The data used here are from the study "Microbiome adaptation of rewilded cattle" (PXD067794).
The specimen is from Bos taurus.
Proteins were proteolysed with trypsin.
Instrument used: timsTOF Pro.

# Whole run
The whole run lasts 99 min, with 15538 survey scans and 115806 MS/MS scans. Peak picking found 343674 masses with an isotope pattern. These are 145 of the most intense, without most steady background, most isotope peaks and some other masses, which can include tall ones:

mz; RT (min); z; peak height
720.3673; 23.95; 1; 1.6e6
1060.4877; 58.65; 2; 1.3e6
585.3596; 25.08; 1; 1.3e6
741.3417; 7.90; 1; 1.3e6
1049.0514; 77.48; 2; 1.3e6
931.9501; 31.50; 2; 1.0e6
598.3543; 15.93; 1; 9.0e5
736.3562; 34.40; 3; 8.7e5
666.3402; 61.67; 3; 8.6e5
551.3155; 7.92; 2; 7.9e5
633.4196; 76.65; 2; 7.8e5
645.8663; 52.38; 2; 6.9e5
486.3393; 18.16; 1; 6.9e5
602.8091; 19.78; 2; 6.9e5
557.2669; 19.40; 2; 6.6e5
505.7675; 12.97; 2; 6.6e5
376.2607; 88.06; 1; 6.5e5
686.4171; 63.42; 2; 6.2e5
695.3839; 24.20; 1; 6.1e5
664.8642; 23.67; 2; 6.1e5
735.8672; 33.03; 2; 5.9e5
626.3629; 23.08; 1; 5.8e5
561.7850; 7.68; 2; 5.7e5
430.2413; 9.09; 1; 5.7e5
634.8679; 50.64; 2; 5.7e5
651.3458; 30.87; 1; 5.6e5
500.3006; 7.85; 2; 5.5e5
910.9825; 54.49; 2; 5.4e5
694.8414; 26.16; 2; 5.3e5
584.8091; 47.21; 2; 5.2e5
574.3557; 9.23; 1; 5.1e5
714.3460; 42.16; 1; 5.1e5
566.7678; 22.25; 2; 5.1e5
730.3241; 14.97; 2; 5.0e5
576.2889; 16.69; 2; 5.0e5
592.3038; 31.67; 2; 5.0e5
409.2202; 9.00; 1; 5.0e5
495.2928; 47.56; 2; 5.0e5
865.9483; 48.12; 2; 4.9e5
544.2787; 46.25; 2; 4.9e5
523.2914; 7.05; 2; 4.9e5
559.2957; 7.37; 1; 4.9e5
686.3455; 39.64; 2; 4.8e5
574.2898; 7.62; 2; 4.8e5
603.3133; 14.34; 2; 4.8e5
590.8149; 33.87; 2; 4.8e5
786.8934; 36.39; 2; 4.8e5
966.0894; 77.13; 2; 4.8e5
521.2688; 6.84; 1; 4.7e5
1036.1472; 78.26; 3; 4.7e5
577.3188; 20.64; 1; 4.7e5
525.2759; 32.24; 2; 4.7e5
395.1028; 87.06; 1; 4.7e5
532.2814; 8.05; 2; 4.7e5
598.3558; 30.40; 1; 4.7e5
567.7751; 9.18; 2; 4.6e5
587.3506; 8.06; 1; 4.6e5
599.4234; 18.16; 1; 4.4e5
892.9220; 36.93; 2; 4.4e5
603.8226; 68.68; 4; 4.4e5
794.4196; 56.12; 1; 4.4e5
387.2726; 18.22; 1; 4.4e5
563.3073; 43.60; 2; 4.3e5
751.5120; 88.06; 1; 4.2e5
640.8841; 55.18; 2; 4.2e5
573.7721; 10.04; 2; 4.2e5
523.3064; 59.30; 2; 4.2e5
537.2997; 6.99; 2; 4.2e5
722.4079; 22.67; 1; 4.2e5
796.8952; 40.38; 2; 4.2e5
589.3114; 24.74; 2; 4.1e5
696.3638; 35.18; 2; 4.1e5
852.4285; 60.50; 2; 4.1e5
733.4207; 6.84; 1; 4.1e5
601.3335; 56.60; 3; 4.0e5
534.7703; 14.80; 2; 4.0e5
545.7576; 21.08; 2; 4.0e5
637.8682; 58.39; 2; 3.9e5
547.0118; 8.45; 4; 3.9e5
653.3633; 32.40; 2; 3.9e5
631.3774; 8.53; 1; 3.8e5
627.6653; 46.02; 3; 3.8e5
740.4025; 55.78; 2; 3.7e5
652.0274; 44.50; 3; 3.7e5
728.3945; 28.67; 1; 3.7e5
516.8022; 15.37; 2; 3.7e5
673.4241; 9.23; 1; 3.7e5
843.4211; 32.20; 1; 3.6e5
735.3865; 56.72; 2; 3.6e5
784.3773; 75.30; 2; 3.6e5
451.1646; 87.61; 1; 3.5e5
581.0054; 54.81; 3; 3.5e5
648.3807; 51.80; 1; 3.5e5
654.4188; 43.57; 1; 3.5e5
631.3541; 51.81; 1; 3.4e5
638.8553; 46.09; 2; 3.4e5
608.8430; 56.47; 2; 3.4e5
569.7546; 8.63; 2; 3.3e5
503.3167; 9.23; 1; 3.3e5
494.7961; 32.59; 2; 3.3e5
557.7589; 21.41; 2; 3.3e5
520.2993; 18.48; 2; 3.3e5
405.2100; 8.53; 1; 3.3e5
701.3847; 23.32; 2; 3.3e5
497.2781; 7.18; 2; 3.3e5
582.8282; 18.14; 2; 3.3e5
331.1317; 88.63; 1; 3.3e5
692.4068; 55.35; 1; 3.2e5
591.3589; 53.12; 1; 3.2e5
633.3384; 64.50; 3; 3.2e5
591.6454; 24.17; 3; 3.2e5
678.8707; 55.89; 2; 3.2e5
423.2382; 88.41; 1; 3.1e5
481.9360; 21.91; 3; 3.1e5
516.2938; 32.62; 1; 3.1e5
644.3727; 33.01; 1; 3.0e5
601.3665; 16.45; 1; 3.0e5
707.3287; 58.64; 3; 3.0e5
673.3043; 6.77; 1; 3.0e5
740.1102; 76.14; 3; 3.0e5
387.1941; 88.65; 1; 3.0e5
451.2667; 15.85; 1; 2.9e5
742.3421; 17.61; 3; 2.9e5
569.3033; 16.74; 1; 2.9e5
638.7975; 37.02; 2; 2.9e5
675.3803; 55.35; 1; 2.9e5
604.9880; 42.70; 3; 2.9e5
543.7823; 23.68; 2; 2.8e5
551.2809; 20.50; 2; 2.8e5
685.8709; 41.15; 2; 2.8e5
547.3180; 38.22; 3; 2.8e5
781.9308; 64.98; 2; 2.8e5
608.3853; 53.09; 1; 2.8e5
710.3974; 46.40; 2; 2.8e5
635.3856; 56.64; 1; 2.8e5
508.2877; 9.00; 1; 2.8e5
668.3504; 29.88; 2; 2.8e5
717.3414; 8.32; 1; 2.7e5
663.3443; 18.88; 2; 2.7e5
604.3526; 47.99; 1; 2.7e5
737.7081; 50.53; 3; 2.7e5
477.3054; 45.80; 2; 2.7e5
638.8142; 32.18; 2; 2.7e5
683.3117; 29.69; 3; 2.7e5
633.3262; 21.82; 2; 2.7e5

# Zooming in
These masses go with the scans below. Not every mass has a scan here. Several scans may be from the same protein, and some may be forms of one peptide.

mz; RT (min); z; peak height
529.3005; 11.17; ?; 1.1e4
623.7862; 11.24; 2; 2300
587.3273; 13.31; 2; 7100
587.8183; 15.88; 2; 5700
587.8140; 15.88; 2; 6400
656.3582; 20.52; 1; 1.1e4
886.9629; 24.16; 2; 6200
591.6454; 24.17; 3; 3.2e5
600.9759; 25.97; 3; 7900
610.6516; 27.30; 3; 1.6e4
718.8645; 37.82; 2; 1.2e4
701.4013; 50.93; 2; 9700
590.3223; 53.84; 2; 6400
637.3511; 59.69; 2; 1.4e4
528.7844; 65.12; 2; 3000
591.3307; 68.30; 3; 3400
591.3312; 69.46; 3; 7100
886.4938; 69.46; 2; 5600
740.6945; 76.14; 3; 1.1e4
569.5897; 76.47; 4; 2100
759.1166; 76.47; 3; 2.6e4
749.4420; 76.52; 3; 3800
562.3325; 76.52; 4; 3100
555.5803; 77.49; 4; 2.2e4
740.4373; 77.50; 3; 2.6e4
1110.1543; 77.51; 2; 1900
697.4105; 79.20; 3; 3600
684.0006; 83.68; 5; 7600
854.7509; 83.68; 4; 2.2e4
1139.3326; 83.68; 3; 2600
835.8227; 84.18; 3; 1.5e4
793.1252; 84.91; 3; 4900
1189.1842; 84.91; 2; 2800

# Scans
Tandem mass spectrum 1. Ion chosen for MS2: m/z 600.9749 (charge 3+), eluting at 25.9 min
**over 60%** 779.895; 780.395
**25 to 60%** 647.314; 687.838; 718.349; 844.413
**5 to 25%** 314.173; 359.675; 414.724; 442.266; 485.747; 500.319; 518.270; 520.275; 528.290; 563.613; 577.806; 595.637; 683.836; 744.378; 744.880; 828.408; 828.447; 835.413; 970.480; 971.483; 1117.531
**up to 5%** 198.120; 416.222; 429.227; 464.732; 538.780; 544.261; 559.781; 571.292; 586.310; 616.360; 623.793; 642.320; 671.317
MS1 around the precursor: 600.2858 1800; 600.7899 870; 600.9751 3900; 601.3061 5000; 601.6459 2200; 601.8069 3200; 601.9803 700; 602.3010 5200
Putative peptide: LEALKEGGGS[+27.9949]LAEYHAK [85%]
Protein: Apolipoprotein A-I (APOA1, P15497)
Assignments: 314.17 is b3, 359.68 is y6^2, 416.22 is y7^2, 442.27 is int(EALK), 464.73 is y8-H2O^2, 485.75 is b10^2, 518.27 is y4, 577.81 is b12^2, 623.79 is y12^2, 642.32 is b13^2, 647.31 is y5, 687.84 is y13^2, 718.35 is y6, 744.38 is y14^2, 779.90 is y15^2, 780.40 is y15^2 M+1, 835.41 is y16-H2O^2, 844.41 is y16^2, 970.48 is b10, 971.48 is b10 M+1, 1117.53 is y11

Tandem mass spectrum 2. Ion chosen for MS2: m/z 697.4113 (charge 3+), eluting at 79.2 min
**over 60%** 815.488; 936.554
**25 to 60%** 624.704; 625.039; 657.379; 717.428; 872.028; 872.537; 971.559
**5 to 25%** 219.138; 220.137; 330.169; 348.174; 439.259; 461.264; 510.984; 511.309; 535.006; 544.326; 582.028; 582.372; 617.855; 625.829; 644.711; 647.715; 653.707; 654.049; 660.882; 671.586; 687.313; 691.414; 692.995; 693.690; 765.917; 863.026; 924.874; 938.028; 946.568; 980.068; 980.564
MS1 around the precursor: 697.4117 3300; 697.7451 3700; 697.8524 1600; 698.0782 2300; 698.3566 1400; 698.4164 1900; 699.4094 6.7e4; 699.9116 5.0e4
Putative peptide: AKPVLEDLRQGLLPVLESL [90%]
Protein: Apolipoprotein A-I (APOA1, P15497)
Assignments: 219.14 is y2, 330.17 is y3-H2O, 348.17 is y3, 461.26 is y4, 657.38 is y6, 660.88 is b12^2, 691.41 is p-H2O^3, 717.43 is b13^2, 815.49 is b15^2, 863.03 is b16-H2O^2, 872.03 is b16^2, 936.55 is b17^2, 971.56 is b18-NH3^2, 980.07 is b18^2, 980.56 is b18^2 M+1

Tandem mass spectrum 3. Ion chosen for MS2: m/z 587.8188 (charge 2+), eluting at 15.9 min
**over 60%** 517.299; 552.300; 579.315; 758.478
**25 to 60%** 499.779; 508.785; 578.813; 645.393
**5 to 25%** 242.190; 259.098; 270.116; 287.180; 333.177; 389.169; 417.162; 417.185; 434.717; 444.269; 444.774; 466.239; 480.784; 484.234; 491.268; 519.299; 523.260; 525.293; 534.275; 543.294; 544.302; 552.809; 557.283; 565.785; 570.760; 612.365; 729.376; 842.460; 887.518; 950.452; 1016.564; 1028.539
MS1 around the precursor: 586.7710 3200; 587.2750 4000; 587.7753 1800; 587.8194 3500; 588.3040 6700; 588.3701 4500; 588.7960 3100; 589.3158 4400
Putative peptide: ASEQ[+0.9840]LKALGEK [99%]
Protein: Apolipoprotein A-I (APOA1, P15497)
Assignments: 333.18 is y3, 389.17 is a4, 417.16 is b4, 499.78 is y9-H2O^2, 508.79 is y9^2, 517.30 is y5, 543.29 is y10-H2O^2, 552.30 is y10^2, 578.81 is p-H2O^2, 579.32 is p-H2O^2 M+1, 645.39 is y6, 729.38 is b7, 758.48 is y7, 842.46 is b8, 887.52 is y8, 1016.56 is y9

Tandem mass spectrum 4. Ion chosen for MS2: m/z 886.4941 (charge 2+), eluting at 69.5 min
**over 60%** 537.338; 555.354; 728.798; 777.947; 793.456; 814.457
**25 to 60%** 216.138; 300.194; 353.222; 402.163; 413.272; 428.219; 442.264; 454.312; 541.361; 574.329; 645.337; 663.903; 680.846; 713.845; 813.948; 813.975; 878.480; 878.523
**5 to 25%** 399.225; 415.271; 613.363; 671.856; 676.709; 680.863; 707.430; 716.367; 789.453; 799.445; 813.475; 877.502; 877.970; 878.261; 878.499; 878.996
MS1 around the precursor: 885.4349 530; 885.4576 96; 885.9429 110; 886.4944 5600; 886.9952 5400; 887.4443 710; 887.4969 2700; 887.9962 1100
Putative peptide: VSILAAIDEASKKLN[+0.9840]AQ [85%]; or VSILAAIDEASKKLNAQ[+0.9840] [5%]
The doubt is over which residue is modified.
Protein: Apolipoprotein A-I (APOA1, P15497)
Assignments (best match): 300.19 is b3, 413.27 is b4, 415.27 is int(ASKK), 428.22 is y4-H2O, 537.34 is b6-H2O, 555.35 is b6, 574.33 is y5, 663.90 is b13^2, 671.86 is y13-NH3^2, 777.95 is b15^2, 789.45 is y7, 793.46 is y15^2, 813.48 is b16^2, 813.98 is b16^2 M+1, 877.50 is p-H2O^2, 877.97 is p-NH3^2, 878.48 is p-NH3^2 M+1

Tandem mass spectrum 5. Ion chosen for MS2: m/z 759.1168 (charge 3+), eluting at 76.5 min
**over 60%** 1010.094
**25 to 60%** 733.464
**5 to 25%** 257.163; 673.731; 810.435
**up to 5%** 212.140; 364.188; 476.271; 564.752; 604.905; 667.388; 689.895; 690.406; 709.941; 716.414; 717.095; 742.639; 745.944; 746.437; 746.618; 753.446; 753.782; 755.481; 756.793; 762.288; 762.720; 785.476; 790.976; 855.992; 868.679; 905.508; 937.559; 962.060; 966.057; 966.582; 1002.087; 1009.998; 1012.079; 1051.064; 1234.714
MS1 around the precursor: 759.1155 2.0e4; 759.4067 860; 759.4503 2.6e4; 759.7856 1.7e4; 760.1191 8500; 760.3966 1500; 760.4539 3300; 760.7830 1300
Putative peptide: [+57.0215]-AKPVLEDLRQGLLPVLESLK [35%]; or AK[+57.0215]PVLEDLRQGLLPVLESLK [5%]
The doubt is over which residue is modified.
Protein: Apolipoprotein A-I (APOA1, P15497), if the peptide is right
Assignments (best match): 257.16 is b2, 476.27 is y4, 673.73 is y18^3, 733.46 is y13^2, 745.94 is b13^2, 753.45 is p-NH3^3, 753.78 is p-NH3^3 M+1, 785.48 is y7, 790.98 is y14^2, 810.44 is b7, 905.51 is b8-H2O, 1010.09 is y18^2

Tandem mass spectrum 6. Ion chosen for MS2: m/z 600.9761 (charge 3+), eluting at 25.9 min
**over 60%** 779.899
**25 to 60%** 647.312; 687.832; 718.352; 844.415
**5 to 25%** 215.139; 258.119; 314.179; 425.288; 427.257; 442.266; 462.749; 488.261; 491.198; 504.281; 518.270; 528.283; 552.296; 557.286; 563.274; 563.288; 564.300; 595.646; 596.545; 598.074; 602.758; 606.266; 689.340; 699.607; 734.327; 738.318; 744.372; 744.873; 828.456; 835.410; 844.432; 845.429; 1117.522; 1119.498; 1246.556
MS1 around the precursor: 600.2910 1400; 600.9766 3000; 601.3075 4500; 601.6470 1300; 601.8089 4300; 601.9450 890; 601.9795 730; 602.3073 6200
The same precursor as scan 1 and at about the same time. Recurring here: that scan's y4, y5, y6, y11, y13^2, y14^2, y15^2 and y16^2.
Putative peptide: LEALKEGGGS[+27.9949]LAEYHAK [85%]
Protein: Apolipoprotein A-I (APOA1, P15497)
Assignments: 215.14 is a2, 427.26 is b4, 442.27 is int(EALK), 518.27 is y4, 647.31 is y5, 687.83 is y13^2, 718.35 is y6, 744.37 is y14^2, 744.87 is y14^2 M+1, 779.90 is y15^2, 835.41 is y16-H2O^2, 844.42 is y16^2, 1117.52 is y11, 1246.56 is y12

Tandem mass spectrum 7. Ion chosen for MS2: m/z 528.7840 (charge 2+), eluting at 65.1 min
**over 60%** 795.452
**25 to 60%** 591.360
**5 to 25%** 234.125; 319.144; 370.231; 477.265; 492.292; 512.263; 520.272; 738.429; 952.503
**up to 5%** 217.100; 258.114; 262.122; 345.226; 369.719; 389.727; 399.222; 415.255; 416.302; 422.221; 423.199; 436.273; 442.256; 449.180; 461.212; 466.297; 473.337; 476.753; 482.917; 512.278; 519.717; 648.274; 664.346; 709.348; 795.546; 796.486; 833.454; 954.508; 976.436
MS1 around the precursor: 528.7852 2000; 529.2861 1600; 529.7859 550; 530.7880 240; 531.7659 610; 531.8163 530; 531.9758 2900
Putative peptide: NFGFVFLGR [99%]
Protein: Phospholipid-transporting ATPase (ATP8B1, E1BPC3)
Assignments: 234.13 is a2, 262.12 is b2, 319.14 is b3, 345.23 is y3, 369.72 is y6^2, 449.18 is b4-NH3, 492.29 is y4, 520.27 is p-NH3^2, 591.36 is y5, 738.43 is y6, 795.45 is y7

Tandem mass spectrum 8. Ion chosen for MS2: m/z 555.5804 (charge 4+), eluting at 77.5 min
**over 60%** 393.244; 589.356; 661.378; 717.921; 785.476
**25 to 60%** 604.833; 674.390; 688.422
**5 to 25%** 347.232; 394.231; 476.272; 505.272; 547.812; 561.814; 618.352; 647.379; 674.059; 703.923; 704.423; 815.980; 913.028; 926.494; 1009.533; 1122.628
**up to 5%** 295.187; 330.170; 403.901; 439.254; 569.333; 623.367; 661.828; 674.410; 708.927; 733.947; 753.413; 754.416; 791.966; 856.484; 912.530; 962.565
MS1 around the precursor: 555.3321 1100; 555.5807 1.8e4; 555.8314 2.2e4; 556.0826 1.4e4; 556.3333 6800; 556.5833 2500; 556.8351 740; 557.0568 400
Putative peptide: AKPVLEDLRQ[+0.9840]GLLPVLESLK [95%]
Protein: Apolipoprotein A-I (APOA1, P15497)
Assignments: 295.19 is y5^2, 347.23 is y3, 393.24 is y7^2, 439.25 is int(PVLE), 476.27 is y4, 589.36 is y5, 604.83 is b11^2, 661.38 is b12^2, 674.06 is y18^3, 674.39 is y18^3 M+1, 688.42 is y6, 717.92 is b13^2, 733.95 is y13^2, 753.41 is b7, 785.48 is y7, 815.98 is b15^2, 912.53 is y16^2

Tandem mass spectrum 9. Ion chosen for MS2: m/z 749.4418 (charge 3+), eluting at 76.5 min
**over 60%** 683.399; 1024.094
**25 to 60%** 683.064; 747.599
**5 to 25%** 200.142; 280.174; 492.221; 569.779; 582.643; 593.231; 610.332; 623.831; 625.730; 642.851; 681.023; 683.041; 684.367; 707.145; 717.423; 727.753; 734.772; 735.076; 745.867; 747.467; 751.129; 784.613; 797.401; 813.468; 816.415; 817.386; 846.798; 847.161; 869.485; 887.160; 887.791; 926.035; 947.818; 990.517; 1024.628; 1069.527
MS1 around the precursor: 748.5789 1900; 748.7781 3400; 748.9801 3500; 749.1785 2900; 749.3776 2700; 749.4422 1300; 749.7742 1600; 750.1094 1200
Putative peptide: AKPVLEDLRQGLLPVLES[+27.9949]LK [35%]
Protein: Apolipoprotein A-I (APOA1, P15497), if the peptide is right
Assignments: 200.14 is b2, 683.06 is y18^3, 683.40 is y18^3 M+1, 717.42 is b13^2, 747.47 is y13^2, 813.47 is y7, 869.49 is y15^2, 926.04 is y16^2, 1024.09 is y18^2

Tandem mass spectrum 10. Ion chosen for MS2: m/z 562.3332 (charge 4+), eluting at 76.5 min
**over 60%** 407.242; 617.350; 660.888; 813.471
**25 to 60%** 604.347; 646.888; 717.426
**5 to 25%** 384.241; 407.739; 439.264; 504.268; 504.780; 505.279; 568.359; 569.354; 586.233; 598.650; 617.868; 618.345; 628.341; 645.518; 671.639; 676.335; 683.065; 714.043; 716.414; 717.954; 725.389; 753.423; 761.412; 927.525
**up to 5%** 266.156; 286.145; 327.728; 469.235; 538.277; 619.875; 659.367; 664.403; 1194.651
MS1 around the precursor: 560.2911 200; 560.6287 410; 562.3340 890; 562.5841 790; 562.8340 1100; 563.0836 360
Putative peptide: AKPVLEDLRQGLLPVLES[+27.9949]LK [40%]
Protein: Apolipoprotein A-I (APOA1, P15497), if the peptide is right
Assignments: 407.24 is y7^2, 504.27 is y4, 604.35 is b11^2, 617.35 is y5, 660.89 is b12^2, 683.07 is y18^3, 716.41 is y6, 717.43 is b13^2, 753.42 is b7, 813.47 is y7

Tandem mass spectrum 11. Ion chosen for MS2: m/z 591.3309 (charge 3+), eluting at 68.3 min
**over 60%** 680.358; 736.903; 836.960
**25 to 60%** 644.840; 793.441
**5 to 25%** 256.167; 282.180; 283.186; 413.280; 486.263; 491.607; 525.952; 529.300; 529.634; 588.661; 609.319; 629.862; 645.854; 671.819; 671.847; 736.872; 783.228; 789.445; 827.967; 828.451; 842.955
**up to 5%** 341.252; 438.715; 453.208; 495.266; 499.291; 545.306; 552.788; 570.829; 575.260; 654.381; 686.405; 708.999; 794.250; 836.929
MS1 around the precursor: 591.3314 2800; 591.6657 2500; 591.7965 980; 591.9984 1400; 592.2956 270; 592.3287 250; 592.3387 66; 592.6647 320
The same neutral mass as scan 4, at another charge. Shared peaks include scan 4's b4, y7 and y15^2.
Putative peptide: VSILAAIDEASKKLN[+0.9840]AQ [70%]; or VSILAAIDEASKKLNAQ[+0.9840] [20%]
The doubt is over which residue is modified.
Protein: Apolipoprotein A-I (APOA1, P15497)
Assignments (best match): 256.17 is int(LAA), 282.18 is b3-H2O, 413.28 is b4, 486.26 is y9-H2O^2, 495.27 is y9^2, 529.30 is y15^3, 529.63 is y15^3 M+1, 552.79 is y10^2, 609.32 is y11^2, 644.84 is y12^2, 671.85 is y13-NH3^2, 680.36 is y13^2, 736.90 is y14^2, 789.45 is y7, 793.44 is y15^2, 828.45 is y16-NH3^2, 836.96 is y16^2

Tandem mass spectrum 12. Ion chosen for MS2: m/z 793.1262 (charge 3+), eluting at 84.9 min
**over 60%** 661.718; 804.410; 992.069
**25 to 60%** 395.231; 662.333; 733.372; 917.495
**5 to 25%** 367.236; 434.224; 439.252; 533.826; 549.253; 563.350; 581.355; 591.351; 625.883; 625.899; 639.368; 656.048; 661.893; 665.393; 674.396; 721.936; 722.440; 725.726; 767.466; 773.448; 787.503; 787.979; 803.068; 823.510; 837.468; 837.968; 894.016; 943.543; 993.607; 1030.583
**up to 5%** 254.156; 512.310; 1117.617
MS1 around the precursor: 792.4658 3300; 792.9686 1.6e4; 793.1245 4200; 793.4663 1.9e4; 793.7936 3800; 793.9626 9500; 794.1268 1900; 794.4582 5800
Putative peptide: [-17.0265]-QGLLPVLESLKVSILAAIDEASK [99%]
Protein: Apolipoprotein A-I (APOA1, P15497)
Assignments: 367.24 is a4, 395.23 is b4, 434.22 is y4, 549.25 is y5, 581.36 is b11^2, 591.35 is b6, 639.37 is int(PVLESL), 662.33 is y6, 665.39 is b13-H2O^2, 674.40 is b13^2, 721.94 is b14-H2O^2, 722.44 is b14-NH3^2, 733.37 is y7, 804.41 is y8, 837.47 is y16^2, 837.97 is y16^2 M+1, 894.02 is y17^2, 917.50 is y9, 943.54 is y18^2, 992.07 is y19^2, 1030.58 is y10, 1117.62 is y11

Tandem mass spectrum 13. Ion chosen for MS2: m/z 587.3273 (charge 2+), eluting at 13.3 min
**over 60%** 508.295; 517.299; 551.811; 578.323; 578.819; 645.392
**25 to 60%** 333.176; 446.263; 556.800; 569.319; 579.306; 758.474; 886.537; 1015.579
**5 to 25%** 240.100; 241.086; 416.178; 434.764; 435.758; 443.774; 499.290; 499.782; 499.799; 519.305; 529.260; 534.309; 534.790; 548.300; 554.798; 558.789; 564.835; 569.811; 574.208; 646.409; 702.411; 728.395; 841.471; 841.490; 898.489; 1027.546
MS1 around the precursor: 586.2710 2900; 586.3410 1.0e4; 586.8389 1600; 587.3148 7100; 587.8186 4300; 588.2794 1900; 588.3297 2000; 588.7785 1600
Against scan 3, this peptide measures about 0.98 Da lighter. The peaks in common include scan 3's y3, y5, y6 and y7. Shifted by that mass: scan 3's b4 to 416.18, b7 to 728.40, b8 to 841.47, y8 to 886.54, y9 to 1015.58.
Putative peptide: ASEQLKALGEK [99%]
Protein: Apolipoprotein A-I (APOA1, P15497)
Assignments: 333.18 is y3, 416.18 is b4, 434.76 is y8-H2O^2, 443.77 is y8^2, 446.26 is y4, 499.29 is y5-H2O, 499.78 is y9-NH3^2, 508.30 is y9^2, 517.30 is y5, 529.26 is b5, 551.81 is y10^2, 578.32 is p-H2O^2, 578.82 is p-NH3^2, 645.39 is y6, 728.40 is b7, 758.47 is y7, 841.47 is b8, 886.54 is y8, 898.49 is b9, 1015.58 is y9, 1027.55 is b10

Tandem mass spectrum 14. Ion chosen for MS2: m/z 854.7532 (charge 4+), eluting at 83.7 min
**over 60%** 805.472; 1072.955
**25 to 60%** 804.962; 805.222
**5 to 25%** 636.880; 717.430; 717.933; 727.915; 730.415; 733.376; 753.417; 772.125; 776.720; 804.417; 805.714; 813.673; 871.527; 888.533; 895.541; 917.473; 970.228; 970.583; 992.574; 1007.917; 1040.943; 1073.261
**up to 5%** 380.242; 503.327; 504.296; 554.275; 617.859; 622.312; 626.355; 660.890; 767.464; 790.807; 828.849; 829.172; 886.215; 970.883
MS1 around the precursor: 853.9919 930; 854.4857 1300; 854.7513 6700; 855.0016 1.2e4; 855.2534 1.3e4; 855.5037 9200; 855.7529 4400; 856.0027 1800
Putative peptide: AKPVLEDLRQGLLPVLESLKVSILAAIDEASK [60%]
Protein: Apolipoprotein A-I (APOA1, P15497), if the peptide is right
Assignments: 660.89 is b12^2, 717.43 is b13^2, 717.93 is b13^2 M+1, 733.38 is y7, 753.42 is b7, 804.42 is y8, 871.53 is b24^3, 888.53 is y25^3, 1072.96 is y30^3

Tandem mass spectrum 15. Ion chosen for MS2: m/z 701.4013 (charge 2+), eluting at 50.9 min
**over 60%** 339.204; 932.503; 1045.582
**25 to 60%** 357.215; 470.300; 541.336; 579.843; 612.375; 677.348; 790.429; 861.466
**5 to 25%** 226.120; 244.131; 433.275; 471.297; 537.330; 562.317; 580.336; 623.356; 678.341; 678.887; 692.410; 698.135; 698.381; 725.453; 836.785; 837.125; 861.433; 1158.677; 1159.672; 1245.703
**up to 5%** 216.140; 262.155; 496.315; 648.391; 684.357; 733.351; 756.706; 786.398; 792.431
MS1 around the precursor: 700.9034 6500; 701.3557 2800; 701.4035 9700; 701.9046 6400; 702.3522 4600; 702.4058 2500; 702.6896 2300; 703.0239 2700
Putative peptide: [+57.0215]-VSILAAIDEASKK [90%]
Protein: Apolipoprotein A-I (APOA1, P15497)
Assignments: 226.12 is b2-H2O, 244.13 is b2, 339.20 is b3-H2O, 357.22 is b3, 433.28 is y4, 470.30 is b4, 541.34 is b5, 562.32 is y5, 579.84 is y11^2, 612.38 is b6, 623.36 is y12^2, 677.35 is y6, 725.45 is b7, 790.43 is y7, 861.47 is y8, 932.50 is y9, 1045.58 is y10, 1158.68 is y11, 1159.67 is y11 M+1, 1245.70 is y12

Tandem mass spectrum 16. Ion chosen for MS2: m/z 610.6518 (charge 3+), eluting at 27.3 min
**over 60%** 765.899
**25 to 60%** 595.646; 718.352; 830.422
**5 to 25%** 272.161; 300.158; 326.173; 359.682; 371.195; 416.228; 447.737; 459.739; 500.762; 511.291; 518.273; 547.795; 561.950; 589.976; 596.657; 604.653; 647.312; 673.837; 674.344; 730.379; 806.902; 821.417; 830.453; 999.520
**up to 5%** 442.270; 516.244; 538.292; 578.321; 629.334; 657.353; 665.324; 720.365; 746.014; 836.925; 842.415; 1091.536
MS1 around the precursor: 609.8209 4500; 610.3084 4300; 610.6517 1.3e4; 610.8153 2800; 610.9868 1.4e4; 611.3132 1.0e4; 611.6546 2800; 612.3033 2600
Compared with scan 6, the neutral mass is about 29.03 Da heavier. The peaks in common include that scan's y4, y5 and y6.
Putative peptide: [+57.0215]-LEALKEGGGSLAEYHAK [75%]
Protein: Apolipoprotein A-I (APOA1, P15497), if the peptide is right
Assignments: 272.16 is a2, 300.16 is b2, 359.68 is y6^2, 371.20 is b3, 416.23 is y7^2, 442.27 is int(EALK), 447.74 is b9-H2O^2, 459.74 is y8^2, 518.27 is y4, 547.80 is b11-H2O^2, 604.65 is p-H2O^3, 647.31 is y5, 665.32 is y13-NH3^2, 673.84 is y13^2, 674.34 is y13^2 M+1, 718.35 is y6, 730.38 is y14^2, 765.90 is y15^2, 806.90 is b15^2, 821.42 is y16-H2O^2, 830.42 is y16^2, 842.42 is b16^2, 999.52 is b10

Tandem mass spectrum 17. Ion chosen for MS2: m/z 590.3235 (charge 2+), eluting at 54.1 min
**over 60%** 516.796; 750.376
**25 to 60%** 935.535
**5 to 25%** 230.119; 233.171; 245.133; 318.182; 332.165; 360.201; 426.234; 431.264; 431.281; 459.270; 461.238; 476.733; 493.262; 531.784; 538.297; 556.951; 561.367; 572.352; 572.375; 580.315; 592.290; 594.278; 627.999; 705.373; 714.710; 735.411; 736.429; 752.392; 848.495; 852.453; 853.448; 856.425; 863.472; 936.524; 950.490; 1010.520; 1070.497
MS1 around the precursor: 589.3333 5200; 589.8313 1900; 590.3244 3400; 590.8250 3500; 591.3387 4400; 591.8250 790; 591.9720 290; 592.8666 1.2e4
Putative peptide: FPSLYIVGQR [90%]
Protein: Phospholipid-transporting ATPase (ATP8B1, E1BPC3)
Assignments: 245.13 is b2, 332.17 is b3, 360.20 is y3, 459.27 is y4, 461.24 is int(PSLY), 516.80 is y9^2, 572.35 is y5, 735.41 is y6, 848.50 is y7, 935.54 is y8
Probable second peptide in the scan: AVFIPDIYSR/2 at m/z 590.82, with 318.18 is b3, 431.26 is b4, 538.30 is y4, 750.38 is y6, 863.47 is y7

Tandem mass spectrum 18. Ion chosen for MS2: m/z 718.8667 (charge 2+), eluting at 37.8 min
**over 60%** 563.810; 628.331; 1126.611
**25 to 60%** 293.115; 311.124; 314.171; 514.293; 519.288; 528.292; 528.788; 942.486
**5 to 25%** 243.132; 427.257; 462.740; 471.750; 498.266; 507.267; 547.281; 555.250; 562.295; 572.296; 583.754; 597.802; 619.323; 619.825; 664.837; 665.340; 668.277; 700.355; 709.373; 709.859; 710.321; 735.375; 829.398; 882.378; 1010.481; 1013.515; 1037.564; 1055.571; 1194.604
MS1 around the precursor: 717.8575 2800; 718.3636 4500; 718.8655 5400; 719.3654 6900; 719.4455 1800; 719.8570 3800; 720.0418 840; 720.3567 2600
Against scan 1, this peptide measures about 364.18 Da lighter. Recurring here: scan 1's b3. Moved by the same mass, divided by the ion's charge: that scan's y14^2 to 562.30 (y11^2 here), y15^2 to 597.80 (y12^2 here).
Putative peptide: LEALKEGGGSLAEY [99%]
Protein: Apolipoprotein A-I (APOA1, P15497)
Assignments: 243.13 is b2, 293.12 is y2-H2O, 311.12 is y2, 314.17 is b3, 427.26 is b4, 462.74 is b10-H2O^2, 471.75 is b10^2, 519.29 is b11-H2O^2, 528.29 is b11^2, 562.30 is y11^2, 563.81 is b12^2, 597.80 is y12^2, 619.32 is b13-H2O^2, 619.83 is b13-NH3^2, 628.33 is b13^2, 709.86 is p-H2O^2, 882.38 is y9, 942.49 is b10, 1010.48 is y10, 1037.56 is b11-H2O, 1055.57 is b11, 1126.61 is b12, 1194.60 is y12

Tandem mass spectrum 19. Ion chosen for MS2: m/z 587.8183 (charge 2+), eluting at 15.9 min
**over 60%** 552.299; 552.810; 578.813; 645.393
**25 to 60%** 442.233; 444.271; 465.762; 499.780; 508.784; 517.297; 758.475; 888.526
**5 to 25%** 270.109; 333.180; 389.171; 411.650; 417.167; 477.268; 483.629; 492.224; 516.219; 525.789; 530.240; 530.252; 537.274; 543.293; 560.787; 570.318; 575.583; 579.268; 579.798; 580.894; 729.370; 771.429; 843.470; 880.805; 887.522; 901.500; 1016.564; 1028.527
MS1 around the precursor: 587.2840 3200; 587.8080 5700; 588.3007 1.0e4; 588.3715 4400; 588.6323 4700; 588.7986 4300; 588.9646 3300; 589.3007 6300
The same precursor as scan 3 and at about the same time. Recurring here: that scan's y3, y5, y6, y7, y8, y9, y9^2 and y10^2.
Putative peptide: ASEQ[+0.9840]LKALGEK [99%]
Protein: Apolipoprotein A-I (APOA1, P15497)
Assignments: 270.11 is b3-H2O, 333.18 is y3, 417.17 is b4, 444.27 is y8^2, 499.78 is y9-H2O^2, 508.78 is y9^2, 517.30 is y5, 530.24 is b5, 543.29 is y10-H2O^2, 552.30 is y10^2, 578.81 is p-H2O^2, 645.39 is y6, 729.37 is b7, 758.48 is y7, 887.52 is y8, 1016.56 is y9, 1028.53 is b10

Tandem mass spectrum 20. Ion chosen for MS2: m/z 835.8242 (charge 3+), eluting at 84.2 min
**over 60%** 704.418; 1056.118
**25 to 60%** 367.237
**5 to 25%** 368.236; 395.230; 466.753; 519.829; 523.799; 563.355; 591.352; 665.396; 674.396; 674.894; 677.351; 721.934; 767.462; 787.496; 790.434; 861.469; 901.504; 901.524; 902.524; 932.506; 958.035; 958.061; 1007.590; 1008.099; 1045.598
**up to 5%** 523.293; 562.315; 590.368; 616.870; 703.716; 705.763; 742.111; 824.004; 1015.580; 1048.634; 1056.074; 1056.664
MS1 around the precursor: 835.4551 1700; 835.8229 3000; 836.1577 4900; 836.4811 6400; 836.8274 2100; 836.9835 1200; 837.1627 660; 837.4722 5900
Relative to scan 12, this peptide measures about 128.09 Da heavier. The peaks in common include scan 12's b4, b6 and b13^2. Moved by the same mass: that scan's y4 to 562.32 (y5 here), y5 to 677.35 (y6 here), y6 to 790.43 (y7 here), y7 to 861.47 (y8 here), y8 to 932.51 (y9 here).
Putative peptide: [-17.0265]-QGLLPVLESLKVSILAAIDEASKK [90%]
Protein: Apolipoprotein A-I (APOA1, P15497)
Assignments: 367.24 is a4, 395.23 is b4, 466.75 is y9^2, 523.29 is y10^2, 562.32 is y5, 563.36 is a6, 591.35 is b6, 665.40 is b13-H2O^2, 674.40 is b13^2, 674.89 is b13^2 M+1, 677.35 is y6, 721.93 is b14-H2O^2, 742.11 is y21^3, 787.50 is b15^2, 790.43 is y7, 861.47 is y8, 901.52 is y17^2, 932.51 is y9, 958.06 is y18^2, 1007.59 is y19^2, 1008.10 is y19^2 M+1, 1015.58 is b10-H2O, 1045.60 is y10, 1056.12 is y20^2

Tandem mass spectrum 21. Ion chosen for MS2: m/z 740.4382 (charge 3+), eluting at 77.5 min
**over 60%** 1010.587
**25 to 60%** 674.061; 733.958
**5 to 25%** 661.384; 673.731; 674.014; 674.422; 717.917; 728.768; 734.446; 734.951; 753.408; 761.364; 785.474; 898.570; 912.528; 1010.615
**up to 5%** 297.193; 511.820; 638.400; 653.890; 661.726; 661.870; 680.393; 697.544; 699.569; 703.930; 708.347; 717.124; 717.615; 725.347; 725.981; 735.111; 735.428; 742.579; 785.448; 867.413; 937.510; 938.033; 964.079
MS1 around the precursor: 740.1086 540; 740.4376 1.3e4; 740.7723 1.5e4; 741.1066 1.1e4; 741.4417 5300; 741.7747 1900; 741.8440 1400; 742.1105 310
The same neutral mass as scan 8, in a different charge state and at about the same time. Shared peaks include that scan's b7, b12^2, b13^2, y7, y13^2, y16^2 and y18^3.
Putative peptide: AKPVLEDLRQ[+0.9840]GLLPVLESLK [85%]
Protein: Apolipoprotein A-I (APOA1, P15497)
Assignments: 297.19 is b3, 661.38 is b12^2, 674.06 is y18^3, 717.92 is b13^2, 733.96 is y13^2, 734.45 is p-H2O^3, 753.41 is b7, 785.47 is y7, 898.57 is y8, 912.53 is y16^2, 1010.59 is y18^2

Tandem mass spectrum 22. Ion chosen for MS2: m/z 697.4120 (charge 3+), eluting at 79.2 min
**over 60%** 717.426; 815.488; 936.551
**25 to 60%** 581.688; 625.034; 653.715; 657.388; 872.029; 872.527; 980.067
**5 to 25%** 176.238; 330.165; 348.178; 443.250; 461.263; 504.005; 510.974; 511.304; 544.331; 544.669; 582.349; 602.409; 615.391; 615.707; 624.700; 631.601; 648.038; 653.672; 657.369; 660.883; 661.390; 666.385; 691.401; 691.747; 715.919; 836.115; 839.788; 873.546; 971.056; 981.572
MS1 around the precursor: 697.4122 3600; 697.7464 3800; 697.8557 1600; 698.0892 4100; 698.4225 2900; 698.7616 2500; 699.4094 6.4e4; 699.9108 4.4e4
The same precursor as scan 2 and at about the same time. Recurring here: scan 2's b13^2, b15^2, b16^2, b17^2, b18^2, y3, y4 and y6.
Putative peptide: AKPVLEDLRQGLLPVLESL [90%]
Protein: Apolipoprotein A-I (APOA1, P15497)
Assignments: 330.17 is y3-H2O, 348.18 is y3, 443.25 is y4-H2O, 461.26 is y4, 657.39 is y6, 660.88 is b12^2, 661.39 is b12^2 M+1, 691.40 is p-H2O^3, 717.43 is b13^2, 815.49 is b15^2, 872.03 is b16^2, 872.53 is b16^2 M+1, 936.55 is b17^2, 971.06 is b18-H2O^2, 980.07 is b18^2

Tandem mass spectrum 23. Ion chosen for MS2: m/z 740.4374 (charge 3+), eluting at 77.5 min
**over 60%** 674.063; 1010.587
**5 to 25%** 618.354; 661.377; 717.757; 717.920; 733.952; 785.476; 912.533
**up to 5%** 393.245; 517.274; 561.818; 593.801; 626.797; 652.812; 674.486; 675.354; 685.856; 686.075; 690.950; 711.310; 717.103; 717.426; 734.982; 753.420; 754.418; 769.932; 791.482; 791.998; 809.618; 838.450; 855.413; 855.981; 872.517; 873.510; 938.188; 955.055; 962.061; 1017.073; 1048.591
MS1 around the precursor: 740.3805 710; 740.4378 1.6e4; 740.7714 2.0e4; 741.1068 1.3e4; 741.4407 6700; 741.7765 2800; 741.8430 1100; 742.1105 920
The same neutral mass as scan 8, in a different charge state and at about the same time. Recurring here: scan 8's b7, b12^2, b13^2, y7, y7^2, y13^2, y16^2 and y18^3.
Putative peptide: AKPVLEDLRQ[+0.9840]GLLPVLESLK [85%]
Protein: Apolipoprotein A-I (APOA1, P15497)
Assignments: 393.25 is y7^2, 661.38 is b12^2, 674.06 is y18^3, 717.92 is b13^2, 733.95 is y13^2, 753.42 is b7, 785.48 is y7, 855.98 is y15^2, 872.52 is b16^2, 912.53 is y16^2, 962.06 is y17^2, 1010.59 is y18^2

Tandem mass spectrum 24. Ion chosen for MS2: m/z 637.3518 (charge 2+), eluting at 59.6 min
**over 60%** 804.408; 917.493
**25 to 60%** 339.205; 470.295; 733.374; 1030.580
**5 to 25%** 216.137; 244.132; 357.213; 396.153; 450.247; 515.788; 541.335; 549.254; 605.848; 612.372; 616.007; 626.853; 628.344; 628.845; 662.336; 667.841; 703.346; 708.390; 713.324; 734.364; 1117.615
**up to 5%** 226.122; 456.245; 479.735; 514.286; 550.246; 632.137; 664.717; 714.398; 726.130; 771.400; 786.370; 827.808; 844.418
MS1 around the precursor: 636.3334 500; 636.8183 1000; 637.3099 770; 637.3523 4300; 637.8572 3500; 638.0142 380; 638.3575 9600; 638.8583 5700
Relative to scan 15, this peptide measures about 128.10 Da lighter. The peaks in common include scan 15's b2, b3, b4, b5 and b6. Moved by the same mass: scan 15's y6 to 549.25 (y5 here), y7 to 662.34 (y6 here), y8 to 733.37 (y7 here), y9 to 804.41 (y8 here), y10 to 917.49 (y9 here).
Putative peptide: [+57.0215]-VSILAAIDEASK [80%]
Protein: Apolipoprotein A-I (APOA1, P15497), if the peptide is right
Assignments: 216.14 is a2, 226.12 is b2-H2O, 244.13 is b2, 339.21 is b3-H2O, 357.21 is b3, 450.25 is y9-H2O^2, 470.30 is b4, 515.79 is y10^2, 541.34 is b5, 549.25 is y5, 612.37 is b6, 628.34 is p-H2O^2, 628.85 is p-NH3^2, 662.34 is y6, 733.37 is y7, 804.41 is y8, 917.49 is y9, 1030.58 is y10, 1117.62 is y11

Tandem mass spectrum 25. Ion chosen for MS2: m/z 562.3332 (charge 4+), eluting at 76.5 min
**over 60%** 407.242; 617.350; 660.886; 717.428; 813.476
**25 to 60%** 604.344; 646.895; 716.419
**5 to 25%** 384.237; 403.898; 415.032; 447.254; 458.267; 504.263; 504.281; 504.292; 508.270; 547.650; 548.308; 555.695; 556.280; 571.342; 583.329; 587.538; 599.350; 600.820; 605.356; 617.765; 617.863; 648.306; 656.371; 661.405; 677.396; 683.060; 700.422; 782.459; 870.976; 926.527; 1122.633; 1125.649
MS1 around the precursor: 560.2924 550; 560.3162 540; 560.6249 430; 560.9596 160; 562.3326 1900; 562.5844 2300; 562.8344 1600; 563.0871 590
Putative peptide: AKPVLEDLRQGLLPVLES[+27.9949]LK [35%]
Protein: Apolipoprotein A-I (APOA1, P15497), if the peptide is right
Assignments: 407.24 is y7^2, 504.26 is y4, 604.34 is b11^2, 617.35 is y5, 660.89 is b12^2, 683.06 is y18^3, 716.42 is y6, 717.43 is b13^2, 813.48 is y7

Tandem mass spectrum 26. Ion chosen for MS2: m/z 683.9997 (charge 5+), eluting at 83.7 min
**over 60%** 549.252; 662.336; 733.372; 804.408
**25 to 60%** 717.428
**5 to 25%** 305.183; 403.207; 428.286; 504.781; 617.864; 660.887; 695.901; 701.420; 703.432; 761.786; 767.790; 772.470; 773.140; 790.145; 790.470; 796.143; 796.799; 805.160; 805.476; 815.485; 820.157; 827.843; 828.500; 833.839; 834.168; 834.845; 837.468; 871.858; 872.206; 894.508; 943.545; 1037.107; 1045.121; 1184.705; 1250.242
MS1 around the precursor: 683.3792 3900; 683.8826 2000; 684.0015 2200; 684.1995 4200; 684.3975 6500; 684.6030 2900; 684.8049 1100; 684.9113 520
Relative to scan 22, this peptide measures about 1325.75 Da heavier. Shared peaks include that scan's b12^2, b13^2 and b15^2.
Putative peptide: AKPVLEDLRQGLLPVLESLKVSILAAIDEASK [90%]
Protein: Apolipoprotein A-I (APOA1, P15497)
Assignments: 305.18 is y3, 428.29 is int(SLKV), 549.25 is y5, 660.89 is b12^2, 662.34 is y6, 717.43 is b13^2, 733.37 is y7, 796.14 is b22^3, 804.41 is y8, 815.49 is b15^2, 833.84 is b23^3, 834.17 is b23^3 M+1, 837.47 is y16^2, 943.55 is y18^2, 1184.71 is b22-H2O^2, 1250.24 is b23^2

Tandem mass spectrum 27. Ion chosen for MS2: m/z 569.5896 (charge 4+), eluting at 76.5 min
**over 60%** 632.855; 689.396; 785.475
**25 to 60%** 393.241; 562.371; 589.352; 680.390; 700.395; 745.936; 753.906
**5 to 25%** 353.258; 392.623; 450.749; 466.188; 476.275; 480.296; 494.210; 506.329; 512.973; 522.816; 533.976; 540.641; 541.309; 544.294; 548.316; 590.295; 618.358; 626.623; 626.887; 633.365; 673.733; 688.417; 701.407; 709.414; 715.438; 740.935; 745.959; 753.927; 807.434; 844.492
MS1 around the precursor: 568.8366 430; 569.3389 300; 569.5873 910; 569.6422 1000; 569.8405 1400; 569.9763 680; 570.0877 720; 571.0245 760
Putative peptide: no confident match

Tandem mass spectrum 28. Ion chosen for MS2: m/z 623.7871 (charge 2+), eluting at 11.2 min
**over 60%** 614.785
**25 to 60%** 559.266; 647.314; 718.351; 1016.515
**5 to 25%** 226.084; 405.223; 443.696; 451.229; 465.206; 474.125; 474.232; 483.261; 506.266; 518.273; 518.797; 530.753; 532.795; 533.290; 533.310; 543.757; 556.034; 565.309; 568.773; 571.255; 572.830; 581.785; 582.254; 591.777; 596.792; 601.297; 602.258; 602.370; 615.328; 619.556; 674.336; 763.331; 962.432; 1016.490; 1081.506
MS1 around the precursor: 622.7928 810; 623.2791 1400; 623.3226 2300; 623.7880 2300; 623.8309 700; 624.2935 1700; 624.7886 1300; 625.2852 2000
Putative peptide: EGGGS[+27.9949]LAEYHAK [40%]
Protein: Apolipoprotein A-I (APOA1, P15497), if the peptide is right
Assignments: 226.08 is b3-H2O, 518.27 is y4, 530.75 is y10^2, 559.27 is y11^2, 582.25 is b7-H2O, 614.79 is p-H2O^2, 647.31 is y5, 718.35 is y6

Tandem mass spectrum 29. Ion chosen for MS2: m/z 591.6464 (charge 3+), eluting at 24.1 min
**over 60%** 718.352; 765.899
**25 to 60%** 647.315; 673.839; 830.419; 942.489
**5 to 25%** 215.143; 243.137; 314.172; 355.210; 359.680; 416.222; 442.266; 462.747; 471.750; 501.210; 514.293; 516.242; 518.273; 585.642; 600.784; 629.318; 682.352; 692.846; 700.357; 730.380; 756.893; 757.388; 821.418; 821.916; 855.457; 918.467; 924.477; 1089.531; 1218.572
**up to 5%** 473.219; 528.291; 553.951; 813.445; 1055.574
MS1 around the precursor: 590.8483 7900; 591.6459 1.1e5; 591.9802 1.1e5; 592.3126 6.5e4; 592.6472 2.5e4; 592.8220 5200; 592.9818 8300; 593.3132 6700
Against scan 1, this peptide measures about 27.99 Da lighter. Shared peaks include that scan's b3, y4, y5, y6, y6^2 and y7^2. Moved by the same mass, divided by the ion's charge: scan 1's b10 to 942.49, b10^2 to 471.75, y11 to 1089.53, y13^2 to 673.84, y14^2 to 730.38.
Putative peptide: LEALKEGGGSLAEYHAK [99%]
Protein: Apolipoprotein A-I (APOA1, P15497)
Assignments: 243.14 is b2, 314.17 is b3, 355.21 is y3, 359.68 is y6^2, 416.22 is y7^2, 442.27 is int(EALK), 462.75 is b10-H2O^2, 471.75 is b10^2, 501.21 is int(AEYH), 518.27 is y4, 528.29 is b11^2, 553.95 is y16^3, 585.64 is p-H2O^3, 600.78 is y12-H2O^2, 647.32 is y5, 673.84 is y13^2, 718.35 is y6, 730.38 is y14^2, 756.89 is y15-H2O^2, 757.39 is y15-NH3^2, 765.90 is y15^2, 821.42 is y16-H2O^2, 821.92 is y16-NH3^2, 830.42 is y16^2, 855.46 is b9, 918.47 is y8, 924.48 is b10-H2O, 942.49 is b10, 1055.57 is b11, 1089.53 is y11, 1218.57 is y12

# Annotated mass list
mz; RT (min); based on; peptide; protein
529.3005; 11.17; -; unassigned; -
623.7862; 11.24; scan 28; EGGGS[+27.9949]LAEYHAK (only a guess); APOA1, if the peptide is right
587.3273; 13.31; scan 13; ASEQLKALGEK; APOA1
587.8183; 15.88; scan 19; ASEQ[+0.9840]LKALGEK; APOA1
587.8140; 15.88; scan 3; ASEQ[+0.9840]LKALGEK; APOA1
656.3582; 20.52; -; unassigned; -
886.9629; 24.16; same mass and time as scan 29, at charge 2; LEALKEGGGSLAEYHAK; APOA1
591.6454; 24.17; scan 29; LEALKEGGGSLAEYHAK; APOA1
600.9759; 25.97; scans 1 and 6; LEALKEGGGS[+27.9949]LAEYHAK; APOA1
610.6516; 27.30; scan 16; [+57.0215]-LEALKEGGGSLAEYHAK (uncertain); APOA1, if the peptide is right
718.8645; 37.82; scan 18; LEALKEGGGSLAEY; APOA1
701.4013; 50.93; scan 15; [+57.0215]-VSILAAIDEASKK; APOA1
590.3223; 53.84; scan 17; FPSLYIVGQR; ATP8B1
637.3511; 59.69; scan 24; [+57.0215]-VSILAAIDEASK (uncertain); APOA1, if the peptide is right
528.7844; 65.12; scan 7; NFGFVFLGR; ATP8B1
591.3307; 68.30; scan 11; VSILAAIDEASKKLN[+0.9840]AQ (site uncertain); APOA1
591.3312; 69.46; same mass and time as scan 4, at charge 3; VSILAAIDEASKKLN[+0.9840]AQ (site uncertain); APOA1
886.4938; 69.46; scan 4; VSILAAIDEASKKLN[+0.9840]AQ (site uncertain); APOA1
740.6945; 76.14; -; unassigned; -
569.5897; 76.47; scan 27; unassigned; -
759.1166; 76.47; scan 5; [+57.0215]-AKPVLEDLRQGLLPVLESLK (only a guess); APOA1, if the peptide is right
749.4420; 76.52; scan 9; AKPVLEDLRQGLLPVLES[+27.9949]LK (only a guess); APOA1, if the peptide is right
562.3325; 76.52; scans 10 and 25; AKPVLEDLRQGLLPVLES[+27.9949]LK (only a guess); APOA1, if the peptide is right
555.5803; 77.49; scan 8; AKPVLEDLRQ[+0.9840]GLLPVLESLK; APOA1
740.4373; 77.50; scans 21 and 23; AKPVLEDLRQ[+0.9840]GLLPVLESLK; APOA1
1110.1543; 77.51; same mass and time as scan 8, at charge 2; AKPVLEDLRQ[+0.9840]GLLPVLESLK; APOA1
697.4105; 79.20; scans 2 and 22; AKPVLEDLRQGLLPVLESL; APOA1
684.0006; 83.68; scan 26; AKPVLEDLRQGLLPVLESLKVSILAAIDEASK; APOA1
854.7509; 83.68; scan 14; AKPVLEDLRQGLLPVLESLKVSILAAIDEASK (uncertain); APOA1, if the peptide is right
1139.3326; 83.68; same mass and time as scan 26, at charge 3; AKPVLEDLRQGLLPVLESLKVSILAAIDEASK; APOA1
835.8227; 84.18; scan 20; [-17.0265]-QGLLPVLESLKVSILAAIDEASKK; APOA1
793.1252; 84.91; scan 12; [-17.0265]-QGLLPVLESLKVSILAAIDEASK; APOA1
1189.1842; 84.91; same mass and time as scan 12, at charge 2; [-17.0265]-QGLLPVLESLKVSILAAIDEASK; APOA1

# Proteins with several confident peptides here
- Scans 1, 2, 3, 4, 6, 8, 11, 12, 13, 15, 18, 19, 20, 21, 22, 23, 26 and 29: 10 peptides of Apolipoprotein A-I (APOA1, P15497). These scans cover residues 201-265 of its 265 residues. Scans 5, 9, 10, 14, 16, 24, 25 and 28 may belong here too.
- Scans 7 and 17: 2 peptides of Phospholipid-transporting ATPase (ATP8B1, E1BPC3). These scans cover residues 564-572 and 1015-1024 of its 1251 residues.